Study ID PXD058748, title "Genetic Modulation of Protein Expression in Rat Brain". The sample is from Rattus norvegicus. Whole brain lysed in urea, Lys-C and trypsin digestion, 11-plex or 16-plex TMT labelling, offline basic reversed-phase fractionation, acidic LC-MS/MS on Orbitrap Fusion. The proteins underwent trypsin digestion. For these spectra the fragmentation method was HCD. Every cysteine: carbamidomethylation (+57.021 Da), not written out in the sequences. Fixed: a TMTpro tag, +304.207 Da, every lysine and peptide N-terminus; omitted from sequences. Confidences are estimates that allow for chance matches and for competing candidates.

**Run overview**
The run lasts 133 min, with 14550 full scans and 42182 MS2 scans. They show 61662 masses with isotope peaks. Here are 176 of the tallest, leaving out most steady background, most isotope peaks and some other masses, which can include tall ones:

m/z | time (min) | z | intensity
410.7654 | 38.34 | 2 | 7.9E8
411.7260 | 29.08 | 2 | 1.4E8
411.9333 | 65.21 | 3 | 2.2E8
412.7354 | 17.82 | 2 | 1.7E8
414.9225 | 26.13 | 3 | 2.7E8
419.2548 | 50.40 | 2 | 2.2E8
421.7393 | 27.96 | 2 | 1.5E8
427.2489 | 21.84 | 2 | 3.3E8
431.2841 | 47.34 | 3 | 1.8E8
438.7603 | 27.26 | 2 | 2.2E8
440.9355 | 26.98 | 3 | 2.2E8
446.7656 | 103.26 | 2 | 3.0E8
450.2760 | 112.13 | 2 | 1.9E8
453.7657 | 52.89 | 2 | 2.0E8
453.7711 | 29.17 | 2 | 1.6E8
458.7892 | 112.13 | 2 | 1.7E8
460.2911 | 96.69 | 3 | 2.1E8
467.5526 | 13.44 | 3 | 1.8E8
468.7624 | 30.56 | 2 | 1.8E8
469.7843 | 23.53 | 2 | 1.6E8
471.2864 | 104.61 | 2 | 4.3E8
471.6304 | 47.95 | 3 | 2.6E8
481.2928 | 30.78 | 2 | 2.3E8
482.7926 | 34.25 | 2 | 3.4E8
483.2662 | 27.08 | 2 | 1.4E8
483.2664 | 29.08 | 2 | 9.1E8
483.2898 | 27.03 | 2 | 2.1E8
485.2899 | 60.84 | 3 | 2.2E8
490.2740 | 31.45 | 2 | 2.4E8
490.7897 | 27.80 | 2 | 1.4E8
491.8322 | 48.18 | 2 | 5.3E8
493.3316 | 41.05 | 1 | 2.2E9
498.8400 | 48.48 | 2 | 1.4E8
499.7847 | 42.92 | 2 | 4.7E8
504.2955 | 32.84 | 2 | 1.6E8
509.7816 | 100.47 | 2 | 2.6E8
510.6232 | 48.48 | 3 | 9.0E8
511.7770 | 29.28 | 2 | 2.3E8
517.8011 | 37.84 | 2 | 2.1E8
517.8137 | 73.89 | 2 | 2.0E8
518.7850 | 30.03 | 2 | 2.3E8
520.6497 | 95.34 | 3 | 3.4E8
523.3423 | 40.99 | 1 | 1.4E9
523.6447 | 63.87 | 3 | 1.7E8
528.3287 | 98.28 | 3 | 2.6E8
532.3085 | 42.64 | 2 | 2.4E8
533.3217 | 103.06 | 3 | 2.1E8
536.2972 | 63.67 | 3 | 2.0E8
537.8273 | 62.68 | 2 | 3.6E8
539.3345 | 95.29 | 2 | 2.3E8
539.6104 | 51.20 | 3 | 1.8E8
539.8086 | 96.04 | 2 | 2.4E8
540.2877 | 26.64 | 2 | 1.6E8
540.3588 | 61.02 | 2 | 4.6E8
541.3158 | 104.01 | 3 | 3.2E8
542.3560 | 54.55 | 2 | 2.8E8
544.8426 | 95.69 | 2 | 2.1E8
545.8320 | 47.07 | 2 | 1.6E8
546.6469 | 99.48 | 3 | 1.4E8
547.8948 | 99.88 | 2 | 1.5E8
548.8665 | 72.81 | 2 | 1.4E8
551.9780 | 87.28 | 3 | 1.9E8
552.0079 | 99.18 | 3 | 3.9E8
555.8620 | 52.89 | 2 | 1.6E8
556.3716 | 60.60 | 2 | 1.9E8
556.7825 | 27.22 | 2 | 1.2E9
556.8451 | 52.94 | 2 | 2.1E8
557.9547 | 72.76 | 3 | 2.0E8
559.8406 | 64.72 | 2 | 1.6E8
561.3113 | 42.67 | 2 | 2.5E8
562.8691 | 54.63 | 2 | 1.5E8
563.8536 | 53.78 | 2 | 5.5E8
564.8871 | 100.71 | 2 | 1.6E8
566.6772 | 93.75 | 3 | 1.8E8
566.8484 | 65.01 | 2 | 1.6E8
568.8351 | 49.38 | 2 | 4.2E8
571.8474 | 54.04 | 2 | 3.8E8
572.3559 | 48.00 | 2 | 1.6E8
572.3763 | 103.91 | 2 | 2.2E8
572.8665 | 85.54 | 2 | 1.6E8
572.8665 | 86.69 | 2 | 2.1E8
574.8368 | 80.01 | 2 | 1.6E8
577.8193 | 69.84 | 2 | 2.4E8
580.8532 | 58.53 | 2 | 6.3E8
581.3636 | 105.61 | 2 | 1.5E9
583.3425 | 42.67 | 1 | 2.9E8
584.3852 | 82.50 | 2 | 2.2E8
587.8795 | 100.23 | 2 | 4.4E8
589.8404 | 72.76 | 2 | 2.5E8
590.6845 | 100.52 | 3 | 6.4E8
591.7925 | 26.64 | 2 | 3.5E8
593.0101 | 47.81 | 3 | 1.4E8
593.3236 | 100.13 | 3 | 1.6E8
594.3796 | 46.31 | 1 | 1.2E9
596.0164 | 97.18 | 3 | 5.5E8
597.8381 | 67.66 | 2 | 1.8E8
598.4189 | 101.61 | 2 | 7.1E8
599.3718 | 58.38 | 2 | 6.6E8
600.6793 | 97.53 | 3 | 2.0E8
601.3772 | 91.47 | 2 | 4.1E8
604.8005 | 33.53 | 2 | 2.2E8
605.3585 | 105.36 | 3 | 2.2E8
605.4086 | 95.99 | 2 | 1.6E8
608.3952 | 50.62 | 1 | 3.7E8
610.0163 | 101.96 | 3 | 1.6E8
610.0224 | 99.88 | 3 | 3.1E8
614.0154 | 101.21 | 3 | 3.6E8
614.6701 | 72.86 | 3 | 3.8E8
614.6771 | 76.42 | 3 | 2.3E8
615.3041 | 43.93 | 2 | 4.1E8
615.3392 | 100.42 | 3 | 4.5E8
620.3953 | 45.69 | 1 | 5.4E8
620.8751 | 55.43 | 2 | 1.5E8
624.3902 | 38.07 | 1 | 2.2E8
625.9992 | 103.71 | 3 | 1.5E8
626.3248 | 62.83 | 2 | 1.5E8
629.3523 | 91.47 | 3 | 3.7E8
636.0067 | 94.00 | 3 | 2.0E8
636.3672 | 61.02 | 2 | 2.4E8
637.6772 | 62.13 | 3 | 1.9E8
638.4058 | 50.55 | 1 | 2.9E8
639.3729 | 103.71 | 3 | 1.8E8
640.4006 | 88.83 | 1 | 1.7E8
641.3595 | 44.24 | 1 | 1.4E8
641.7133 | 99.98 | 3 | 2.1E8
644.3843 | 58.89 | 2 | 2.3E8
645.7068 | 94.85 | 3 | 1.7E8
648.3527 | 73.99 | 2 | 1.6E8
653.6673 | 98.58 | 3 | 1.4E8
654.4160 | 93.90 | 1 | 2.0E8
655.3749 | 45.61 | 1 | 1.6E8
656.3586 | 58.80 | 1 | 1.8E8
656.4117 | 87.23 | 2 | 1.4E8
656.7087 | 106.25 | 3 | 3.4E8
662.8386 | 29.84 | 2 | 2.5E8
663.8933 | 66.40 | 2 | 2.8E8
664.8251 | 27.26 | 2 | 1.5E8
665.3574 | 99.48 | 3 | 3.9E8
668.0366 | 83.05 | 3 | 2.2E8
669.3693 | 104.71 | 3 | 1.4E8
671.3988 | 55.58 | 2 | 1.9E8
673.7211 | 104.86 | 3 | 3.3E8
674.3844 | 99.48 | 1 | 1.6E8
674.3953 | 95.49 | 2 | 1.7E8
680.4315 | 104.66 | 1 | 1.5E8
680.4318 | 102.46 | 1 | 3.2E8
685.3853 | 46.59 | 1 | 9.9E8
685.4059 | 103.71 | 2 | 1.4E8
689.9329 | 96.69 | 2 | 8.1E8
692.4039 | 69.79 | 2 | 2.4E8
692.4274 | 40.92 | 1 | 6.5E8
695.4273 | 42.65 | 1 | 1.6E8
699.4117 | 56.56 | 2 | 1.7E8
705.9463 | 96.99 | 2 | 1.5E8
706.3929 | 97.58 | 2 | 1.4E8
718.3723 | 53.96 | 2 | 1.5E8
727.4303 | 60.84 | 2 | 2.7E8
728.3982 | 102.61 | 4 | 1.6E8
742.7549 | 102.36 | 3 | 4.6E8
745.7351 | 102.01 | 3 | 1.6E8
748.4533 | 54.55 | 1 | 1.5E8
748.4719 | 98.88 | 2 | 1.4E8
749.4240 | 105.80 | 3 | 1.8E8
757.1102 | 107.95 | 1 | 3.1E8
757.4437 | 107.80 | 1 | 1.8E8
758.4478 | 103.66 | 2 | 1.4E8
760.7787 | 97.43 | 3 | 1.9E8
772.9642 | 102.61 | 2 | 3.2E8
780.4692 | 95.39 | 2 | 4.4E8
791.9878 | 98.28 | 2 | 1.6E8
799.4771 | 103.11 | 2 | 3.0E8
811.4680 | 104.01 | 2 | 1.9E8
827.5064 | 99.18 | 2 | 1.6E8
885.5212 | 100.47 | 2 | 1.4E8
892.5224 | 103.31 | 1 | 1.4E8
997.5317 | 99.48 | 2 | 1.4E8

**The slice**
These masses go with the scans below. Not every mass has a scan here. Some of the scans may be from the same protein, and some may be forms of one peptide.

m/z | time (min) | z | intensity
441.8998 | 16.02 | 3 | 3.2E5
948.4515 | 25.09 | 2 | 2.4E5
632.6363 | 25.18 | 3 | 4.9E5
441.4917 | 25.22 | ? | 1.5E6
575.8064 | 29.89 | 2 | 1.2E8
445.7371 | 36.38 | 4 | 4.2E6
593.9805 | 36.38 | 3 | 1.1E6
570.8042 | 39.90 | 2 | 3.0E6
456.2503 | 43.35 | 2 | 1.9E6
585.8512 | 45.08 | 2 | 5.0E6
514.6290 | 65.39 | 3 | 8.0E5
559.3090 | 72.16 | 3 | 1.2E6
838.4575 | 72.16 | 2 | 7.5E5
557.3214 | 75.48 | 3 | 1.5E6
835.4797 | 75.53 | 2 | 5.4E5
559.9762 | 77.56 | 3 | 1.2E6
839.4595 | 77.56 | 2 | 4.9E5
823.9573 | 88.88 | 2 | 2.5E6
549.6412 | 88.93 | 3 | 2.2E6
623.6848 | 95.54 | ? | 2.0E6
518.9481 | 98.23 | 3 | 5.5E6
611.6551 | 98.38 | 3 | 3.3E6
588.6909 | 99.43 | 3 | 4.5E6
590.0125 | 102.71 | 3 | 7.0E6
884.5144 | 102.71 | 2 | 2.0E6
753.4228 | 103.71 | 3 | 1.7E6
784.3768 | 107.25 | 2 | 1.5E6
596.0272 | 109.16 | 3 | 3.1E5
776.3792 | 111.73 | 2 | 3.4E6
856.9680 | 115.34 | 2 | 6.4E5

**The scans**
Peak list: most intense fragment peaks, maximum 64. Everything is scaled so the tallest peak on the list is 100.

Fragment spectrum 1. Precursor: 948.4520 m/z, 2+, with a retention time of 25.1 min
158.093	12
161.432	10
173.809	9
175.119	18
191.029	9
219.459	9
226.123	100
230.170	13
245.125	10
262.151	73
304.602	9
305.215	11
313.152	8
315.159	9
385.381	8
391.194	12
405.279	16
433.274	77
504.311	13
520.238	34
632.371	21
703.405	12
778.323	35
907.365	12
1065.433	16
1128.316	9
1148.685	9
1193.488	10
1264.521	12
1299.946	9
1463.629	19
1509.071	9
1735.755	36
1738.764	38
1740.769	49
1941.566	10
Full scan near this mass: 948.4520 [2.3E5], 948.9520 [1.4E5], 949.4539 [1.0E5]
ID: QAQAQGTEEEEESR - firm, 99%
Protein: DnaJ homolog subfamily C member 17 (Dnajc17, D3ZSC8)
Peak identities: {"433.27": "b1", "262.15": "y2", "778.32": "y6", "520.24": "y4", "632.37": "b3", "1463.63": "y13", "175.12": "y1", "405.28": "a1", "1065.43": "y9", "504.31": "b2", "907.37": "y7", "1264.52": "y11", "703.41": "b4", "391.19": "y3", "158.09": "y1-NH3", "305.22": "cleaved tag", "245.13": "y2-NH3", "1193.49": "y10"}

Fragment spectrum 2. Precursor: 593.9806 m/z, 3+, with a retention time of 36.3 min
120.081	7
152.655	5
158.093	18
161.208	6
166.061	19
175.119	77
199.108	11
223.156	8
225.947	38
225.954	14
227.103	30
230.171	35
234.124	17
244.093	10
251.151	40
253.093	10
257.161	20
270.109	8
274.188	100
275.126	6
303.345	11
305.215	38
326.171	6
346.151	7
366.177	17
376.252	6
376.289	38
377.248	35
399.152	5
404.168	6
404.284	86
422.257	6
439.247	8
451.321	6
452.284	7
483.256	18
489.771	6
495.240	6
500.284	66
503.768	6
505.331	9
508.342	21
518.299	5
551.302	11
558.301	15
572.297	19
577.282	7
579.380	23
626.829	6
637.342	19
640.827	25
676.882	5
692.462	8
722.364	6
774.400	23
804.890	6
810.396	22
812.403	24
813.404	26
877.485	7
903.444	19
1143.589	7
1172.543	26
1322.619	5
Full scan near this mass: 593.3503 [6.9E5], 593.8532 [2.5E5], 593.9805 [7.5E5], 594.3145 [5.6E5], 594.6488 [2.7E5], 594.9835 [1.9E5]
ID: FRPGDEHHPEVR - firm, 99%
Protein: Phospholysine phosphohistidine inorganic pyrophosphate phosphatase (Lhpp, Q5I0D5)
Peak identities: {"274.19": "y2", "175.12": "y1", "500.28": "y4", "305.22": "cleaved tag", "1172.54": "y10", "640.83": "b8^2+", "774.40": "y6", "257.16": "y2-NH3", "903.44": "y7", "637.34": "y5", "572.30": "b7^2+", "158.09": "y1-NH3", "483.26": "y4-NH3", "270.11": "internal PGD", "439.25": "b5^2+", "120.08": "F immonium", "452.28": "b1", "1143.59": "b7", "877.49": "b5", "404.17": "internal EHH", "326.17": "internal PEV", "503.77": "b6^2+", "399.15": "internal PGDE"}

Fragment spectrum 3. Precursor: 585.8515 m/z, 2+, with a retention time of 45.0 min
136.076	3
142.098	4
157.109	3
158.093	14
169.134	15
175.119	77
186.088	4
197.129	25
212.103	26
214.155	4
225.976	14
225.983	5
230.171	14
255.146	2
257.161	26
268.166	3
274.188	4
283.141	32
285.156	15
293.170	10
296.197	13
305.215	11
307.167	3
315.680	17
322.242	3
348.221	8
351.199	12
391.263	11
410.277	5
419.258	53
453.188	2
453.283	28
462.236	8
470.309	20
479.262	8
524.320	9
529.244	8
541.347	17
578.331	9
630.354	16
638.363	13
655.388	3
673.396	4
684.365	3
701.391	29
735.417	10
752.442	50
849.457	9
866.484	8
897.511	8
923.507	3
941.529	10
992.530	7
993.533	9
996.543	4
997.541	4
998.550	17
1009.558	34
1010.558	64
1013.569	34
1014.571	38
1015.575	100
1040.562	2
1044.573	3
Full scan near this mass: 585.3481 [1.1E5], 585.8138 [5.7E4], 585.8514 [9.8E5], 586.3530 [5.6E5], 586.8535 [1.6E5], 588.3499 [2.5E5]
ID: NPNAPVVR - firm, 99%
Protein: Pleckstrin homology domain containing A5 (Plekha5, E9PTG5)
Peak identities: {"175.12": "y1", "419.26": "b1", "752.44": "y7", "283.14": "internal PNA", "701.39": "b4", "453.28": "y4-NH3", "257.16": "y2-NH3", "470.31": "y4", "541.35": "y5", "630.35": "b3", "158.09": "y1-NH3", "296.20": "internal PVV", "638.36": "y6-NH3", "305.22": "cleaved tag", "391.26": "a1", "735.42": "y7-NH3", "578.33": "internal PNAPVV", "524.32": "y5-NH3", "897.51": "b6", "479.26": "internal PNAPV", "274.19": "y2", "673.40": "a4", "268.17": "internal APV", "157.11": "y1-H2O", "655.39": "y6", "684.37": "b4-NH3"}

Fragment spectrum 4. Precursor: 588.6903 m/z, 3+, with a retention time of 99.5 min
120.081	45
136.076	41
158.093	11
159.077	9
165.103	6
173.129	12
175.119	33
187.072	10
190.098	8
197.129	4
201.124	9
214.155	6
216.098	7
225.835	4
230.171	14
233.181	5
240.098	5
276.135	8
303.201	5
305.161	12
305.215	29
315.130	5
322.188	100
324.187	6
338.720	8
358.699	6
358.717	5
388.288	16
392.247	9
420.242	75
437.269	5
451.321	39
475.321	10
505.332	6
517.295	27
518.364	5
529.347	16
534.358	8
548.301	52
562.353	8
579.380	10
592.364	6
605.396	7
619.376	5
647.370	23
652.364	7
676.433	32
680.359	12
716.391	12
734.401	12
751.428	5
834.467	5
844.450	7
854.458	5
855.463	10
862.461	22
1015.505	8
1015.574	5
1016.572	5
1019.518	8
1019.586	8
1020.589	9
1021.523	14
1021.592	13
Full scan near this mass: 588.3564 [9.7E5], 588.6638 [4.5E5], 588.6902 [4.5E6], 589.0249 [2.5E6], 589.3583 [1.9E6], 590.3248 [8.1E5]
ID: DQVSQLLPQK - firm, 99%
Protein: Deoxynucleoside triphosphate triphosphohydrolase SAMHD1 (Samhd1, D3Z898)
Peak identities: {"420.24": "b1", "548.30": "b2", "451.32": "y1", "676.43": "y3", "305.22": "cleaved tag", "647.37": "b3", "862.46": "b5", "734.40": "b4", "716.39": "b4-H2O", "579.38": "y2", "392.25": "a1", "338.72": "y3^2+", "562.35": "y2-NH3", "844.45": "b5-H2O", "834.47": "a5", "619.38": "a3"}

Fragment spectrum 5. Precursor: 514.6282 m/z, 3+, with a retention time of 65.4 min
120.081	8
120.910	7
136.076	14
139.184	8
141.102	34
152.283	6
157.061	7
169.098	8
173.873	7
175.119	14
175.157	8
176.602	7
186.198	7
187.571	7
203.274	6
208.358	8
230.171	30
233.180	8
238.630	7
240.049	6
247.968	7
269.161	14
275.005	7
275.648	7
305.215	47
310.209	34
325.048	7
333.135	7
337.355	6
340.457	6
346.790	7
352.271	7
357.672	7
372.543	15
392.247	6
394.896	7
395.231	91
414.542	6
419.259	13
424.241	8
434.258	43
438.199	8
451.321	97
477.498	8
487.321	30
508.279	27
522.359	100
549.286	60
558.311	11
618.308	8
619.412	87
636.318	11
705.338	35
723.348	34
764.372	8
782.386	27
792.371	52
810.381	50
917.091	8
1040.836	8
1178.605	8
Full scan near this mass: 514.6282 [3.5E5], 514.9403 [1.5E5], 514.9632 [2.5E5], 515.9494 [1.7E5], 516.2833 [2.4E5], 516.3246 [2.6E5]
ID: EDSSSIPAK - firm, 99%
Protein: Remodeling and spacing factor 1 (Rsf1, D3ZGQ8)
Peak identities: {"522.36": "y2", "451.32": "y1", "619.41": "y3", "549.29": "b2", "792.37": "b5-H2O", "810.38": "b5", "305.22": "cleaved tag", "434.26": "b1", "705.34": "b4-H2O", "723.35": "b4", "310.21": "y3^2+", "141.10": "internal PA-CO", "782.39": "a5", "636.32": "b3", "618.31": "b3-H2O", "169.10": "internal PA"}

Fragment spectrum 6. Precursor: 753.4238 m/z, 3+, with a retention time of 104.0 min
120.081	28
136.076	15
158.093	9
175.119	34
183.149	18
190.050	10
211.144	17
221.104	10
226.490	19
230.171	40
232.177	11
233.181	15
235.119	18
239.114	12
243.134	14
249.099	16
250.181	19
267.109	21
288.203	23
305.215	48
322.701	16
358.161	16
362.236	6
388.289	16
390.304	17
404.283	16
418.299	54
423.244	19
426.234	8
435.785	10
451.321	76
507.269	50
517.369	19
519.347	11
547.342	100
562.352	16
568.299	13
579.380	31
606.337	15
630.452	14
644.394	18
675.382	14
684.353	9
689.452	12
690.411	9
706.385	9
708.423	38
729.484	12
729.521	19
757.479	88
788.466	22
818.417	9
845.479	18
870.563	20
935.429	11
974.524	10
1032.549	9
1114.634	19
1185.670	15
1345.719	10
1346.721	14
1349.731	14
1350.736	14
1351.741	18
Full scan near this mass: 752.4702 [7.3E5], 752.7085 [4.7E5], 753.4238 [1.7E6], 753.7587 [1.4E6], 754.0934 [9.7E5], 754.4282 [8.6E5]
ID: LEPIIEDAVEHEQK - firm, 99%
Protein: Upstream-binding protein 1 (Ubp1, A0A8I6GFC7)
Peak identities: {"547.34": "b2", "757.48": "b4", "451.32": "y1", "418.30": "b1", "305.22": "cleaved tag", "708.42": "y3", "579.38": "y2", "267.11": "internal EH", "870.56": "b5", "423.24": "y4^2+", "1114.63": "b7", "183.15": "internal PI-CO", "644.39": "b3", "845.48": "y4", "390.30": "a1", "211.14": "internal PI", "562.35": "y2-NH3", "249.10": "internal EH-H2O", "358.16": "internal IED", "1185.67": "b8", "243.13": "internal IE", "568.30": "internal PIIED", "239.11": "internal EH-CO", "729.48": "a4", "519.35": "a2", "974.52": "y5", "690.41": "y3-H2O"}

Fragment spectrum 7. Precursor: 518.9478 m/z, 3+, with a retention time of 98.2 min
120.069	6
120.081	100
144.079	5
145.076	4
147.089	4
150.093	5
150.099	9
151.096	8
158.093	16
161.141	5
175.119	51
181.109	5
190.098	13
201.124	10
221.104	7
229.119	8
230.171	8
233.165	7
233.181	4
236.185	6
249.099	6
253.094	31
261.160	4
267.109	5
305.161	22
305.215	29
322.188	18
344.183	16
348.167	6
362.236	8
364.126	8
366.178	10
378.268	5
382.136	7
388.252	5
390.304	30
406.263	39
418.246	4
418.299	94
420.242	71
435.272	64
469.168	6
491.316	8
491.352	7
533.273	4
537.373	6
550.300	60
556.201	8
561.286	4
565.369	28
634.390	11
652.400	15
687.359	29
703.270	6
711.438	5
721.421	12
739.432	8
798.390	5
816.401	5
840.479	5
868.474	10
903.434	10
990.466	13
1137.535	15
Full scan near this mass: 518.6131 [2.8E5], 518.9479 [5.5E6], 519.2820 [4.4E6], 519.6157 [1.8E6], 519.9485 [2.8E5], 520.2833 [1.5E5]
ID: IFSSEHDIFR - firm, 99%
Protein: Long-chain specific acyl-CoA dehydrogenase, mitochondrial (Acadl, P15650)
Peak identities: {"120.08": "F immonium", "418.30": "b1", "435.27": "y3", "550.30": "y4", "175.12": "y1", "253.09": "internal HD", "390.30": "a1", "687.36": "y5", "305.22": "cleaved tag", "565.37": "b2", "305.16": "y2-NH3", "322.19": "y2", "344.18": "y5^2+", "158.09": "y1-NH3", "652.40": "b3", "1137.54": "y9", "990.47": "y8", "721.42": "b4-H2O", "634.39": "b3-H2O", "201.12": "internal DI-CO", "868.47": "b5", "903.43": "y7", "366.18": "internal HDI", "229.12": "internal DI", "364.13": "internal EHD-H2O", "739.43": "b4", "233.17": "internal IF-CO", "382.14": "internal EHD", "469.17": "internal SEHD", "249.10": "internal EH-H2O", "537.37": "a2", "840.48": "a5", "267.11": "internal EH", "711.44": "a4", "816.40": "y6", "798.39": "y6-H2O", "533.27": "y4-NH3", "261.16": "internal IF", "418.25": "y3-NH3"}

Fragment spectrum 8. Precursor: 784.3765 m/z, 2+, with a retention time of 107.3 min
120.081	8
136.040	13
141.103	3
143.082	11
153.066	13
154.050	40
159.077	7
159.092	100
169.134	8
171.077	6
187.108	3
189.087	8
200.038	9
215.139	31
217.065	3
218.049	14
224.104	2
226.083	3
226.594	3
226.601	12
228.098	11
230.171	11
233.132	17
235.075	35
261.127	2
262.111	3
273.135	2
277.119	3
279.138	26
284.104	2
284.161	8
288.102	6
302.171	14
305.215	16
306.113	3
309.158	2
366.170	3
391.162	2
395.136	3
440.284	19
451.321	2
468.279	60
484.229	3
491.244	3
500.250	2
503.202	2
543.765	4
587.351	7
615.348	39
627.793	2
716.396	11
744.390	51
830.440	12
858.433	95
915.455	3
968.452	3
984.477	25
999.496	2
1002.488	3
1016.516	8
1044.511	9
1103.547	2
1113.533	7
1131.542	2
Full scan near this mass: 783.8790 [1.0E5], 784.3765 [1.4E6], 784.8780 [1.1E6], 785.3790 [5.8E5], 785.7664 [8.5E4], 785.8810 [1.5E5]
ID: YFENWSASM(ox)I - firm, 99%
Protein: Cytochrome c oxidase subunit 2 (Mt-co2, P00406)
Peak identities: {"159.09": "W immonium", "858.43": "b4", "468.28": "b1", "744.39": "b3", "615.35": "b2", "235.08": "internal SM(ox)", "215.14": "y2-CH4SO", "279.14": "y2", "440.28": "a1", "305.22": "cleaved tag", "302.17": "y3-CH4SO", "830.44": "a4", "716.40": "a3", "1044.51": "b5", "1016.52": "a5", "120.08": "F immonium", "587.35": "a2", "159.08": "internal SA", "1113.53": "b6-H2O", "288.10": "internal ASM(ox)-H2O", "217.07": "internal SM(ox)-H2O", "366.17": "y3", "277.12": "internal FE", "306.11": "internal ASM(ox)", "1103.55": "a6", "391.16": "internal FEN", "1131.54": "b6", "261.13": "y2-H2O"}

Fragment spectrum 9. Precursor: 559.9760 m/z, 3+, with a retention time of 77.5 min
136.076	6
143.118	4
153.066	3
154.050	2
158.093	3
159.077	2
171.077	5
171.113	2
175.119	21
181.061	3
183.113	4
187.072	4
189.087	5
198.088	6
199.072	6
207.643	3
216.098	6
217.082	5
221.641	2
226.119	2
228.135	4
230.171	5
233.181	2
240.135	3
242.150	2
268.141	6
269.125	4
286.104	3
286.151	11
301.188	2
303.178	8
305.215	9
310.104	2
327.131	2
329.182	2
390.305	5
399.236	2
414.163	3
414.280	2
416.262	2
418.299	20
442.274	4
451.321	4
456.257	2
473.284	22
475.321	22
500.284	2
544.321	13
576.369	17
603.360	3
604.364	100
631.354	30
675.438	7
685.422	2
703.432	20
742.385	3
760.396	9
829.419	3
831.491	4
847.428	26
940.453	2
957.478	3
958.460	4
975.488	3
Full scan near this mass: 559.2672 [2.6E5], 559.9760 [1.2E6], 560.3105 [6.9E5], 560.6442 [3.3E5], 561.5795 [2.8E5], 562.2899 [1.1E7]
ID: LGEVQSESAGIQR - firm, 99%
Protein: Pleckstrin homology domain containing A5 (Plekha5, E9PTG5)
Peak identities: {"604.36": "b3", "631.35": "y6", "847.43": "y8", "475.32": "b2", "473.28": "y4", "175.12": "y1", "418.30": "b1", "703.43": "b4", "576.37": "a3", "544.32": "y5", "286.15": "y2-NH3", "760.40": "y7", "305.22": "cleaved tag", "303.18": "y2", "675.44": "a4", "199.07": "internal SE-H2O", "198.09": "internal QS-H2O", "216.10": "internal QS", "217.08": "internal SE", "189.09": "internal SE-CO", "390.31": "a1", "958.46": "y9-NH3", "143.12": "internal GI-CO", "831.49": "b5", "228.14": "internal VQ", "187.07": "internal GE", "158.09": "y1-NH3", "829.42": "y8-H2O", "742.39": "y7-H2O", "975.49": "y9", "957.48": "y9-H2O", "416.26": "y3", "242.15": "internal IQ", "159.08": "internal SA", "399.24": "y3-NH3", "456.26": "y4-NH3", "171.11": "internal GI", "329.18": "internal SAGI", "685.42": "b4-H2O"}

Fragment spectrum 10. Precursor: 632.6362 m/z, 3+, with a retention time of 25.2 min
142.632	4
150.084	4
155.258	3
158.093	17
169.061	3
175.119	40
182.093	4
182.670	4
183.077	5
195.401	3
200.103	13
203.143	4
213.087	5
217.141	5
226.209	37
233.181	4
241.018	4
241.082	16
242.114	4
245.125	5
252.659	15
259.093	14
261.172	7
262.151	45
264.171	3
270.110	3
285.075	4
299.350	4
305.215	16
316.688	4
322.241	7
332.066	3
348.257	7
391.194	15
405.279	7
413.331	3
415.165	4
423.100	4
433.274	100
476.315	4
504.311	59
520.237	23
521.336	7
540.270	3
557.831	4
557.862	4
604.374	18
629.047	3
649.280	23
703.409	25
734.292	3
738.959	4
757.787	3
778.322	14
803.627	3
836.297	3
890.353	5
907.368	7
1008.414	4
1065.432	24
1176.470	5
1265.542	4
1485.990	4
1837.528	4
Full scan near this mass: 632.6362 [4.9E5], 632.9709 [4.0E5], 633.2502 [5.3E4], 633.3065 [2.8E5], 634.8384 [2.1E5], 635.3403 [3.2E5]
Same neutral mass as scan 1, at another charge and at about the same time. Shared peaks include scan 1's b4, y1, y2, y3, y4, y6, y7 and y9.
ID: QAQAQGTEEEEESR - firm, 99%
Protein: DnaJ homolog subfamily C member 17 (Dnajc17, D3ZSC8)
Peak identities: {"433.27": "b1", "504.31": "b2", "262.15": "y2", "175.12": "y1", "703.41": "b4", "1065.43": "y9", "649.28": "y5", "520.24": "y4", "604.37": "a3", "158.09": "y1-NH3", "305.22": "cleaved tag", "241.08": "internal EE-H2O", "391.19": "y3", "778.32": "y6", "259.09": "internal EE", "200.10": "internal AQ", "405.28": "a1", "907.37": "y7", "1176.47": "y10-NH3", "245.13": "y2-NH3", "476.32": "a2", "1008.41": "y8"}

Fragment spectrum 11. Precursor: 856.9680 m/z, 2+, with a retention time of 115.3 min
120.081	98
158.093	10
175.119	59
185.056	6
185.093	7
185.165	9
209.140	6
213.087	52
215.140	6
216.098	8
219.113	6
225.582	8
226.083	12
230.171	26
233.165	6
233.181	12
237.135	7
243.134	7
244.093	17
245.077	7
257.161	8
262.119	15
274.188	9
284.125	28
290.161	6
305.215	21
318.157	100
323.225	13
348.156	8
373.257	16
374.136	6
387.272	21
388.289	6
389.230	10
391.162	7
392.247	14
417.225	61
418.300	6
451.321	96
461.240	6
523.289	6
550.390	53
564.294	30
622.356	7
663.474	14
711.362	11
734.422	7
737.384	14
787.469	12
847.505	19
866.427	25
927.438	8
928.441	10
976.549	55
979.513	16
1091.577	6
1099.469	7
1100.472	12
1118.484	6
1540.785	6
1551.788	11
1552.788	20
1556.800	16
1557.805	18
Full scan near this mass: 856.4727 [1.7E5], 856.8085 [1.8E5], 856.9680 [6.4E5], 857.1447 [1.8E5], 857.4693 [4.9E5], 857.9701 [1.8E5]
ID: SMVDELFAEIVR - firm, 99%
Protein: Ras-related protein Rap-2 (Rap2c, A6JMT3)
Peak identities: {"120.08": "F immonium", "175.12": "y1", "976.55": "y8", "866.43": "b5", "387.27": "y3", "305.22": "cleaved tag", "847.51": "y7", "979.51": "b6", "737.38": "b4", "392.25": "b1", "158.09": "y1-NH3", "274.19": "y2", "348.16": "internal FAE", "257.16": "y2-NH3", "734.42": "y6", "622.36": "b3", "461.24": "internal ELFA", "523.29": "b2", "1091.58": "y9"}

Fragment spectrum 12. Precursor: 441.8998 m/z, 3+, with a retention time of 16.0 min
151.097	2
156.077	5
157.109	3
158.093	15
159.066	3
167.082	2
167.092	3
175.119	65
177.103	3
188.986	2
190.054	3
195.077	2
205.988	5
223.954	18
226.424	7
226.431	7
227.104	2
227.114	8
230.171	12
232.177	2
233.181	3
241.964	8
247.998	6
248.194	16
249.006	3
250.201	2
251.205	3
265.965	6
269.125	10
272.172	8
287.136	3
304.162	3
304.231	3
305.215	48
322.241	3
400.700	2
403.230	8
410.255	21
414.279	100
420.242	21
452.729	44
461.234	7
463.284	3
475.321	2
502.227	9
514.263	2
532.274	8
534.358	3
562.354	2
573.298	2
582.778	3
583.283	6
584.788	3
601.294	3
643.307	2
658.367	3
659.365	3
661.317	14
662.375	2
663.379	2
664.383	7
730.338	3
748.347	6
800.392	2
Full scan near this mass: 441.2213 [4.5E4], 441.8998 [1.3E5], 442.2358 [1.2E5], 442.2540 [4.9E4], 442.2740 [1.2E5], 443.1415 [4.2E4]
ID: DSREEVER - firm, 99%
Protein: Guanine nucleotide-binding protein-like 1 (Gnl1, Q6MG06)
Peak identities: {"175.12": "y1", "305.22": "cleaved tag", "452.73": "y7^2+", "420.24": "b1", "158.09": "y1-NH3", "661.32": "y5", "502.23": "internal SREE", "403.23": "y3", "532.27": "y4", "461.23": "b5^2+", "287.14": "y2-NH3", "157.11": "y1-H2O", "304.16": "y2", "663.38": "b3", "514.26": "y4-H2O", "643.31": "y5-H2O", "400.70": "y6-NH3^2+", "800.39": "y6-NH3"}

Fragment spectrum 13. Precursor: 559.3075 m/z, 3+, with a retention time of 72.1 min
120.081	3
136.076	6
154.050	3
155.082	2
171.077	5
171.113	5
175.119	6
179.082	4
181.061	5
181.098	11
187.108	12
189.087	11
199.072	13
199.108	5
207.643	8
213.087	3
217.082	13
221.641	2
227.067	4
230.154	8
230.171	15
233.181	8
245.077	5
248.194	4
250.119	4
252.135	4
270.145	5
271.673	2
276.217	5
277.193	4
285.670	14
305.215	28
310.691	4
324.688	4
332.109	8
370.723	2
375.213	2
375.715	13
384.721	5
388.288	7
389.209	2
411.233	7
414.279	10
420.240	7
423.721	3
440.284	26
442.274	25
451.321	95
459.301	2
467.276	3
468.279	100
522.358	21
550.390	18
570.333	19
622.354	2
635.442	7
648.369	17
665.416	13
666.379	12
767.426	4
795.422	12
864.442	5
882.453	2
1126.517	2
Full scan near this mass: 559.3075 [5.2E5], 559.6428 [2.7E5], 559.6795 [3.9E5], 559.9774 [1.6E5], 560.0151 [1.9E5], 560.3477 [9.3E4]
ID: YPTESEDVK - firm, 99%
Protein: Vesicular acetylcholine transporter (Slc18a3, Q62666)
Peak identities: {"468.28": "b1", "451.32": "y1", "305.22": "cleaved tag", "440.28": "a1", "550.39": "y2", "648.37": "b3-H2O", "665.42": "y3", "217.08": "internal ES", "199.07": "internal ES-H2O", "666.38": "b3", "795.42": "b4", "189.09": "internal ES-CO", "181.10": "internal PT-H2O", "332.11": "internal SED", "136.08": "Y immonium", "864.44": "b5-H2O", "199.11": "internal PT", "245.08": "internal ED", "171.11": "internal PT-CO", "767.43": "a4", "227.07": "internal ED-H2O", "882.45": "b5", "1126.52": "b7"}

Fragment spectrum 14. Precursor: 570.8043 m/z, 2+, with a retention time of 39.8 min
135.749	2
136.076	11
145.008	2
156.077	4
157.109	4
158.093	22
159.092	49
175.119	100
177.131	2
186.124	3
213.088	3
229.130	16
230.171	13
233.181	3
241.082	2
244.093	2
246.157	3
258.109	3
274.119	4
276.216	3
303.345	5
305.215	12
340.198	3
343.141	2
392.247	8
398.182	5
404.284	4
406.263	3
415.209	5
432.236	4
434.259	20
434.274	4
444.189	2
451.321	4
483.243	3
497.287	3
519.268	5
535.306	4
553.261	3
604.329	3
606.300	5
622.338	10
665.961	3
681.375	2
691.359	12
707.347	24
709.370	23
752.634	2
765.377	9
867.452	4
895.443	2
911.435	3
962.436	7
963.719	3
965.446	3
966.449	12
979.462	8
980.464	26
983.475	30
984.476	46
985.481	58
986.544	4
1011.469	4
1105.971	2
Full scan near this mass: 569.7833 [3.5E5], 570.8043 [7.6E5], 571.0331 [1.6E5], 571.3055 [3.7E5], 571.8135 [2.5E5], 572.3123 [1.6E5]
ID: ETSSWAR - firm, 99%
Protein: Apical junction component 1 homolog (Ajm1, D3ZTF0)
Peak identities: {"175.12": "y1", "159.09": "W immonium", "707.35": "y6", "709.37": "b4", "158.09": "y1-NH3", "434.26": "b1", "229.13": "y2-NH3", "691.36": "b4-H2O", "305.22": "cleaved tag", "622.34": "b3", "519.27": "y4", "606.30": "y5", "415.21": "y3-NH3", "867.45": "a5", "535.31": "b2", "274.12": "internal SW", "157.11": "y1-H2O", "432.24": "y3", "604.33": "b3-H2O", "406.26": "a1", "246.16": "y2", "895.44": "b5", "681.38": "a4"}

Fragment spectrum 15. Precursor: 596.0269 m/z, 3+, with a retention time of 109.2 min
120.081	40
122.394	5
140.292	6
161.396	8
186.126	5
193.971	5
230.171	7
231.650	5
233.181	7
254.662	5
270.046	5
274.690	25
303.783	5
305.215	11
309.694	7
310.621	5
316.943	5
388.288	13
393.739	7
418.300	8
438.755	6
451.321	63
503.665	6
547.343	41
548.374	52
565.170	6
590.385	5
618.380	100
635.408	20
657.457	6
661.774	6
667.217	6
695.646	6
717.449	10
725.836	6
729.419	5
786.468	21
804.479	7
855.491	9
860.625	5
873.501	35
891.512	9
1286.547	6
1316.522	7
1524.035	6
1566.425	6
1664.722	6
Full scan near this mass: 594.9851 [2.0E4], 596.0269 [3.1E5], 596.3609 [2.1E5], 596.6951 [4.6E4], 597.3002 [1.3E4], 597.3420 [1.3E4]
ID: LEAVSSLFSPK - firm, 99%
Protein: Serine--tRNA ligase, cytoplasmic (Sars1, A6HV03)
Peak identities: {"618.38": "b3", "451.32": "y1", "548.37": "y2", "547.34": "b2", "120.08": "F immonium", "873.50": "b6-H2O", "274.69": "y2^2+", "786.47": "b5-H2O", "635.41": "y3", "305.22": "cleaved tag", "717.45": "b4", "891.51": "b6", "418.30": "b1", "804.48": "b5", "309.69": "y3-NH3^2+", "590.39": "a3"}

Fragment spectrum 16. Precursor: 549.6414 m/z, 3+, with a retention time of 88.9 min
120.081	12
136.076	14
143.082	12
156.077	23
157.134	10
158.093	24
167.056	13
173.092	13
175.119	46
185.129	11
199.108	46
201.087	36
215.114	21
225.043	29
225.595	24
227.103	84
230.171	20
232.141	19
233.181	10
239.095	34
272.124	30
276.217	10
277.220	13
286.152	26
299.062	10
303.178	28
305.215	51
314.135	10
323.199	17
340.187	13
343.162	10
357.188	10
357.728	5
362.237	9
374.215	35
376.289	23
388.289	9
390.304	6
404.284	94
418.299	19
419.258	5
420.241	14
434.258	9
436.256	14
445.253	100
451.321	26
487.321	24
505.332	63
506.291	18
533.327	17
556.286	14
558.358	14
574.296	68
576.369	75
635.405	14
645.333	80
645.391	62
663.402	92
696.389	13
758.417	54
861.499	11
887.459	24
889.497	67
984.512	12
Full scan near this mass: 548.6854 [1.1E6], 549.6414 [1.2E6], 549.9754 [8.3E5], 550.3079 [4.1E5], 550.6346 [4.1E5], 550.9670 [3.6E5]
ID: VTASPELAEAAAGR - firm, 99%
Protein: Ubiquitin carboxyl-terminal hydrolase (Mindy2, A0ABK0M6W4)
Peak identities: {"445.25": "y5", "404.28": "b1", "663.40": "b4", "227.10": "internal PE", "645.33": "y7", "576.37": "b3", "574.30": "y6", "889.50": "b6", "505.33": "b2", "645.39": "b4-H2O", "758.42": "y8", "305.22": "cleaved tag", "199.11": "internal PE-CO", "175.12": "y1", "201.09": "internal AE", "374.22": "y4", "272.12": "internal AEA", "303.18": "y3", "286.15": "y3-NH3", "158.09": "y1-NH3", "887.46": "y9", "487.32": "b2-H2O", "376.29": "a1", "215.11": "y2-NH3", "232.14": "y2", "635.41": "a4", "558.36": "b3-H2O", "556.29": "y6-H2O", "340.19": "internal PEL", "173.09": "internal TA", "984.51": "y10", "143.08": "internal AA", "861.50": "a6", "185.13": "internal LA", "343.16": "internal AEAA", "357.19": "y4-NH3", "314.14": "internal SPE", "157.13": "internal LA-CO"}

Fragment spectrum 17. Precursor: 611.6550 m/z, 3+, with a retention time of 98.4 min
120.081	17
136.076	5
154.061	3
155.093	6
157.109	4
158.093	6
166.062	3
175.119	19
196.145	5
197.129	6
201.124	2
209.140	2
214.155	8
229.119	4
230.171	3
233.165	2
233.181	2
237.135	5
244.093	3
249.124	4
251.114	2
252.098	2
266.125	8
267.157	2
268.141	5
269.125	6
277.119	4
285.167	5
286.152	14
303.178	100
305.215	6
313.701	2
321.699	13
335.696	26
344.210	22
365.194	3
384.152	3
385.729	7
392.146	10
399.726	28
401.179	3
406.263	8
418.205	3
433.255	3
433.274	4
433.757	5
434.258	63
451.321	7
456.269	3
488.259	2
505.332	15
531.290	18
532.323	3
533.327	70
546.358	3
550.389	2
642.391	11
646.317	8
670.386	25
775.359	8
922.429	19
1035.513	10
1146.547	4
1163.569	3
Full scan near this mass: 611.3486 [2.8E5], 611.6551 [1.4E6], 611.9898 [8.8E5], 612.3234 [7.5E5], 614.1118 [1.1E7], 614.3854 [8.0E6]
ID: EVHQIFEDLDQR - firm, 99%
Protein: Ribosomal protein S6 kinase delta-1 (Rps6kc1, A0A0G2KB60)
Peak identities: {"303.18": "y2", "533.33": "b2", "434.26": "b1", "399.73": "b4^2+", "335.70": "b3^2+", "670.39": "b3", "175.12": "y1", "922.43": "y7", "531.29": "y4", "120.08": "F immonium", "505.33": "a2", "286.15": "y2-NH3", "642.39": "a3", "392.15": "internal FED", "1035.51": "y8", "646.32": "y5", "775.36": "y6", "406.26": "a1", "266.13": "internal HQ", "305.22": "cleaved tag", "158.09": "y1-NH3", "285.17": "y2-H2O", "237.14": "internal VH", "277.12": "internal FE", "249.12": "internal FE-CO", "1146.55": "y9-NH3", "157.11": "y1-H2O", "229.12": "internal DL", "456.27": "b5^2+", "1163.57": "y9", "365.19": "internal VHQ", "244.09": "internal DQ", "401.18": "y3-NH3", "418.21": "y3", "209.14": "internal VH-CO", "201.12": "internal DL-CO"}

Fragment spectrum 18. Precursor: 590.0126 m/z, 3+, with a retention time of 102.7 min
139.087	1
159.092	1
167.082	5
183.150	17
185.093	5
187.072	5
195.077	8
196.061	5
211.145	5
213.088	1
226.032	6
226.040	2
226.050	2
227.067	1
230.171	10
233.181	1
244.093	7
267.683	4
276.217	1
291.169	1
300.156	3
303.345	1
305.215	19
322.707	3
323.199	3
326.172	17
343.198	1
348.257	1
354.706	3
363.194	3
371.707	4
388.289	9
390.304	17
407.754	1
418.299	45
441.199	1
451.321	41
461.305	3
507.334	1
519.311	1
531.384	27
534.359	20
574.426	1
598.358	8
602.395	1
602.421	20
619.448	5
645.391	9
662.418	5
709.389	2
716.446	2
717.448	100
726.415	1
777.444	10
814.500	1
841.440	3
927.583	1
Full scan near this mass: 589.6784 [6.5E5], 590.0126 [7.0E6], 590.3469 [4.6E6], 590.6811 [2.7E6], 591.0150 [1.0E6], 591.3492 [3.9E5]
ID: ILADPLDQM(ox)K - firm, 99%
Protein: Reticulon (Rtn1, M0R608)
Peak identities: {"717.45": "b4", "418.30": "b1", "451.32": "y1", "531.38": "b2", "534.36": "y2-CH4SO", "602.42": "b3", "305.22": "cleaved tag", "390.30": "a1", "326.17": "internal DPL", "183.15": "internal PL-CO", "777.44": "y4-CH4SO", "598.36": "y2", "244.09": "internal DQ", "185.09": "internal DP-CO", "187.07": "internal AD", "211.15": "internal PL", "662.42": "y3-CH4SO", "841.44": "y4", "300.16": "internal LAD", "709.39": "y3-NH3", "213.09": "internal DP", "574.43": "a3", "726.42": "y3", "814.50": "b5", "441.20": "internal DPLD", "291.17": "y2-NH3^2+", "927.58": "b6"}

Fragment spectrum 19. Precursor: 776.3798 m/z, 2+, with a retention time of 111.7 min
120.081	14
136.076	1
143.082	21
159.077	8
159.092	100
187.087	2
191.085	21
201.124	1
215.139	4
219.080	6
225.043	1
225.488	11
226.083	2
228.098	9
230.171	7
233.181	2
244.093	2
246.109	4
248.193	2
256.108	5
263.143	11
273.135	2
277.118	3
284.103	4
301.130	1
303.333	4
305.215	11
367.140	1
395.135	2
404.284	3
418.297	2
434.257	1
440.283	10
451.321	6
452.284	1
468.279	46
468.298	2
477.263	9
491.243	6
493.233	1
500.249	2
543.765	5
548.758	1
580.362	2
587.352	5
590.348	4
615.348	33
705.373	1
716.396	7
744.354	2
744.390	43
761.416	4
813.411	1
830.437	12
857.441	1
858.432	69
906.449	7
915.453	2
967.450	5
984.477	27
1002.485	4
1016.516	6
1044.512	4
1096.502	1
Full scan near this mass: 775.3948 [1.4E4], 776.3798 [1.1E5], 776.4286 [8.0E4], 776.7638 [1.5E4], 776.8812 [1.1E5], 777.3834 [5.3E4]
Against scan 8, the neutral mass is about 15.99 Da lighter. Recurring here: that scan's b1, b2, b3, b4 and b5. Moved by the same mass: that scan's y2 to 263.14.
ID: YFENWSASMI - good, 95%
Protein: Cytochrome c oxidase subunit 2 (Mt-co2, P00406)
Peak identities: {"159.09": "W immonium", "858.43": "b4", "468.28": "b1", "744.39": "b3", "615.35": "b2", "191.09": "internal SM-CO", "120.08": "F immonium", "830.44": "a4", "305.22": "cleaved tag", "263.14": "y2", "440.28": "a1", "228.10": "internal SAS-H2O", "159.08": "internal SA", "716.40": "a3", "1016.52": "a5", "219.08": "internal SM", "587.35": "a2", "1044.51": "b5", "246.11": "internal SAS", "277.12": "internal FE", "273.14": "internal NW-CO", "244.09": "internal EN", "226.08": "internal EN-H2O", "136.08": "Y immonium", "301.13": "internal NW"}

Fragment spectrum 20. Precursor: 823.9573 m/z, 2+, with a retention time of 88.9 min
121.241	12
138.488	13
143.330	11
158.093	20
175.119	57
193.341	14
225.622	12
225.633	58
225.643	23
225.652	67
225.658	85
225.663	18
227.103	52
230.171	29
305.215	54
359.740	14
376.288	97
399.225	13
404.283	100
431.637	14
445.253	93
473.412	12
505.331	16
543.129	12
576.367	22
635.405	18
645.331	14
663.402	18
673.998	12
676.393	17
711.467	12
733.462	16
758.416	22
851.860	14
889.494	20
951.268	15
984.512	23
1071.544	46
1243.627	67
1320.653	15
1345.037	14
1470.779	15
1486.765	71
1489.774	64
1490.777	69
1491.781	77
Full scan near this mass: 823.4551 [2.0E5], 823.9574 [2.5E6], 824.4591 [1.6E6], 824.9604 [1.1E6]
Same neutral mass as scan 16, in a different charge state and at about the same time. Shared peaks include scan 16's b3, b4, b6, y1, y5, y7, y8 and y10.
ID: VTASPELAEAAAGR - firm, 99%
Protein: Ubiquitin carboxyl-terminal hydrolase (Mindy2, A0ABK0M6W4)
Peak identities: {"404.28": "b1", "376.29": "a1", "445.25": "y5", "1243.63": "y13", "175.12": "y1", "305.22": "cleaved tag", "1071.54": "y11", "984.51": "y10", "576.37": "b3", "758.42": "y8", "158.09": "y1-NH3", "889.49": "b6", "663.40": "b4", "635.41": "a4", "505.33": "b2", "645.33": "y7"}

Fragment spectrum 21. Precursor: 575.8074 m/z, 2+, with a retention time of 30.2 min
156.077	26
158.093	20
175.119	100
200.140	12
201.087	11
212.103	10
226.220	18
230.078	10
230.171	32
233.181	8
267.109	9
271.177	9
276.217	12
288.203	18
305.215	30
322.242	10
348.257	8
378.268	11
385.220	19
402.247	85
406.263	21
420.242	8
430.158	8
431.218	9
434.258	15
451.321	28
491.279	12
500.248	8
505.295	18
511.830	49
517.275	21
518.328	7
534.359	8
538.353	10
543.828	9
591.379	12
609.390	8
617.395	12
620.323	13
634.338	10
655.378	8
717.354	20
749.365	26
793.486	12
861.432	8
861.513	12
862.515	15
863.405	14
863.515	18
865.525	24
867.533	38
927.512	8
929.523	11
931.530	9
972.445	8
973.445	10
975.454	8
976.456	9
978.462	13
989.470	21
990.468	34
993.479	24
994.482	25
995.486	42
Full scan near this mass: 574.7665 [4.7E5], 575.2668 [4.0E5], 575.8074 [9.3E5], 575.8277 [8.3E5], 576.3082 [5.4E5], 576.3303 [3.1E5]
ID: EAEDNLR - tentative, 50%; or EAEDNIR - tentative, 50%
Protein: Asparagine--tRNA ligase, cytoplasmic (Nars1, F1LPV0)
Peak identities, taking the likeliest candidate: {"175.12": "y1", "402.25": "y3", "305.22": "cleaved tag", "749.37": "b4", "406.26": "a1", "517.28": "y4", "717.35": "y6", "158.09": "y1-NH3", "385.22": "y3-NH3", "288.20": "y2", "505.30": "b2", "434.26": "b1", "863.41": "b5", "634.34": "b3", "271.18": "y2-NH3", "500.25": "y4-NH3", "430.16": "internal AEDN"}

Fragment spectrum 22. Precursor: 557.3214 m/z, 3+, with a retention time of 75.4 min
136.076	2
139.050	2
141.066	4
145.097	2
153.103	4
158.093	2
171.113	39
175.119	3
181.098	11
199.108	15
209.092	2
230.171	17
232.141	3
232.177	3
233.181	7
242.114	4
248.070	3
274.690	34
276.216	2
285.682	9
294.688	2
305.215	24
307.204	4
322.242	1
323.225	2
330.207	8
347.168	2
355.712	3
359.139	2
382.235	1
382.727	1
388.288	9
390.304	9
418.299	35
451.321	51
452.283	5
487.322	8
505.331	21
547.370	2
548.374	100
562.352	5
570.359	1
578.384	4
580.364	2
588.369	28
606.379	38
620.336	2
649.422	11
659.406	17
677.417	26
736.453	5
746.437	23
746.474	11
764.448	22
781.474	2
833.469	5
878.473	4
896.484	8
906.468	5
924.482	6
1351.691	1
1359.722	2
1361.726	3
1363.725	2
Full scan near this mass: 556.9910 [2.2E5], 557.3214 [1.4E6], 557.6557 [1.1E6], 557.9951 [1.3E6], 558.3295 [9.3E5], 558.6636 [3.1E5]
ID: LSTASCPTPK - firm, 99%
Protein: Gephyrin (Gphn, Q03555)
Peak identities: {"548.37": "y2", "451.32": "y1", "171.11": "internal PT-CO", "606.38": "b3", "418.30": "b1", "274.69": "y2^2+", "588.37": "b3-H2O", "677.42": "b4", "305.22": "cleaved tag", "746.44": "b5-H2O", "764.45": "b5", "505.33": "b2", "659.41": "b4-H2O", "199.11": "internal PT", "181.10": "internal PT-H2O", "746.47": "y4", "649.42": "y3", "390.30": "a1", "487.32": "b2-H2O", "896.48": "a6", "924.48": "b6", "906.47": "b6-H2O", "736.45": "a5", "578.38": "a3", "248.07": "internal SC", "359.14": "internal CPT"}

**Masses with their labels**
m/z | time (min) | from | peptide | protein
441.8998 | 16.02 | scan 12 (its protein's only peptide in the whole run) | DSREEVER | Gnl1 (rests on one peptide)
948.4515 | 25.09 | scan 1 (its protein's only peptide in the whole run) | QAQAQGTEEEEESR | Dnajc17 (rests on one peptide)
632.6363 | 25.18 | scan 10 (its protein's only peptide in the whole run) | QAQAQGTEEEEESR | Dnajc17 (rests on one peptide)
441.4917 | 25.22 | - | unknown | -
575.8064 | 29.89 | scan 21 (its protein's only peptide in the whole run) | EAEDNLR (I or L uncertain) | Nars1 (rests on one peptide)
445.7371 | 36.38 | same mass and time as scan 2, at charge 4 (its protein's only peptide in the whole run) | FRPGDEHHPEVR | Lhpp (rests on one peptide)
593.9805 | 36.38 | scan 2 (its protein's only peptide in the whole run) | FRPGDEHHPEVR | Lhpp (rests on one peptide)
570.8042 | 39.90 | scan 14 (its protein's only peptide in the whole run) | ETSSWAR | Ajm1 (rests on one peptide)
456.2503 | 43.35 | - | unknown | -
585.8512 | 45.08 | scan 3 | NPNAPVVR | Plekha5
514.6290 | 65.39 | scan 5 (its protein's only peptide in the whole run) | EDSSSIPAK | Rsf1 (rests on one peptide)
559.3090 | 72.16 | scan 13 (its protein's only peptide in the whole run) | YPTESEDVK | Slc18a3 (rests on one peptide)
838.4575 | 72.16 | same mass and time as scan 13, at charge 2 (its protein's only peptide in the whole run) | YPTESEDVK | Slc18a3 (rests on one peptide)
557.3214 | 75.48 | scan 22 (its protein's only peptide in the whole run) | LSTASCPTPK | Gphn (rests on one peptide)
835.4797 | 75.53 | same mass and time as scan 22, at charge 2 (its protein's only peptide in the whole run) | LSTASCPTPK | Gphn (rests on one peptide)
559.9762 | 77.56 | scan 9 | LGEVQSESAGIQR | Plekha5
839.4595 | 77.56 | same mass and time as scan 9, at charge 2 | LGEVQSESAGIQR | Plekha5
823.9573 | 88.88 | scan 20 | VTASPELAEAAAGR | Mindy2
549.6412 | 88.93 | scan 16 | VTASPELAEAAAGR | Mindy2
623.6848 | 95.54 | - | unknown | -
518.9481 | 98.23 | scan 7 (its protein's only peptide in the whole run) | IFSSEHDIFR | Acadl (rests on one peptide)
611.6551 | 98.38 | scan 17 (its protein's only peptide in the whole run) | EVHQIFEDLDQR | Rps6kc1 (rests on one peptide)
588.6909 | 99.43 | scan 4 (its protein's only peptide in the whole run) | DQVSQLLPQK | Samhd1 (rests on one peptide)
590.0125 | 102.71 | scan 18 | ILADPLDQM(ox)K | Rtn1
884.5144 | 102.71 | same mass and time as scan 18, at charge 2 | ILADPLDQM(ox)K | Rtn1
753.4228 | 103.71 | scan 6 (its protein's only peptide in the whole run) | LEPIIEDAVEHEQK | Ubp1 (rests on one peptide)
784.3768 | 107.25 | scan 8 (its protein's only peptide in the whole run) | YFENWSASM(ox)I | Mt-co2 (rests on one peptide)
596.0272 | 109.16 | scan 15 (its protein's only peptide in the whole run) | LEAVSSLFSPK | Sars1 (rests on one peptide)
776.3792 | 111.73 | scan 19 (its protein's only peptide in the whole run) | YFENWSASMI | Mt-co2 (rests on one peptide)
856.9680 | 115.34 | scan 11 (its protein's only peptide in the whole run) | SMVDELFAEIVR | Rap2c (rests on one peptide)

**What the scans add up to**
- Scans 3 and 9: 2 peptides of Pleckstrin homology domain containing A5 (Plekha5, E9PTG5). These scans cover residues 166-173 and 846-858 of its 1281 residues.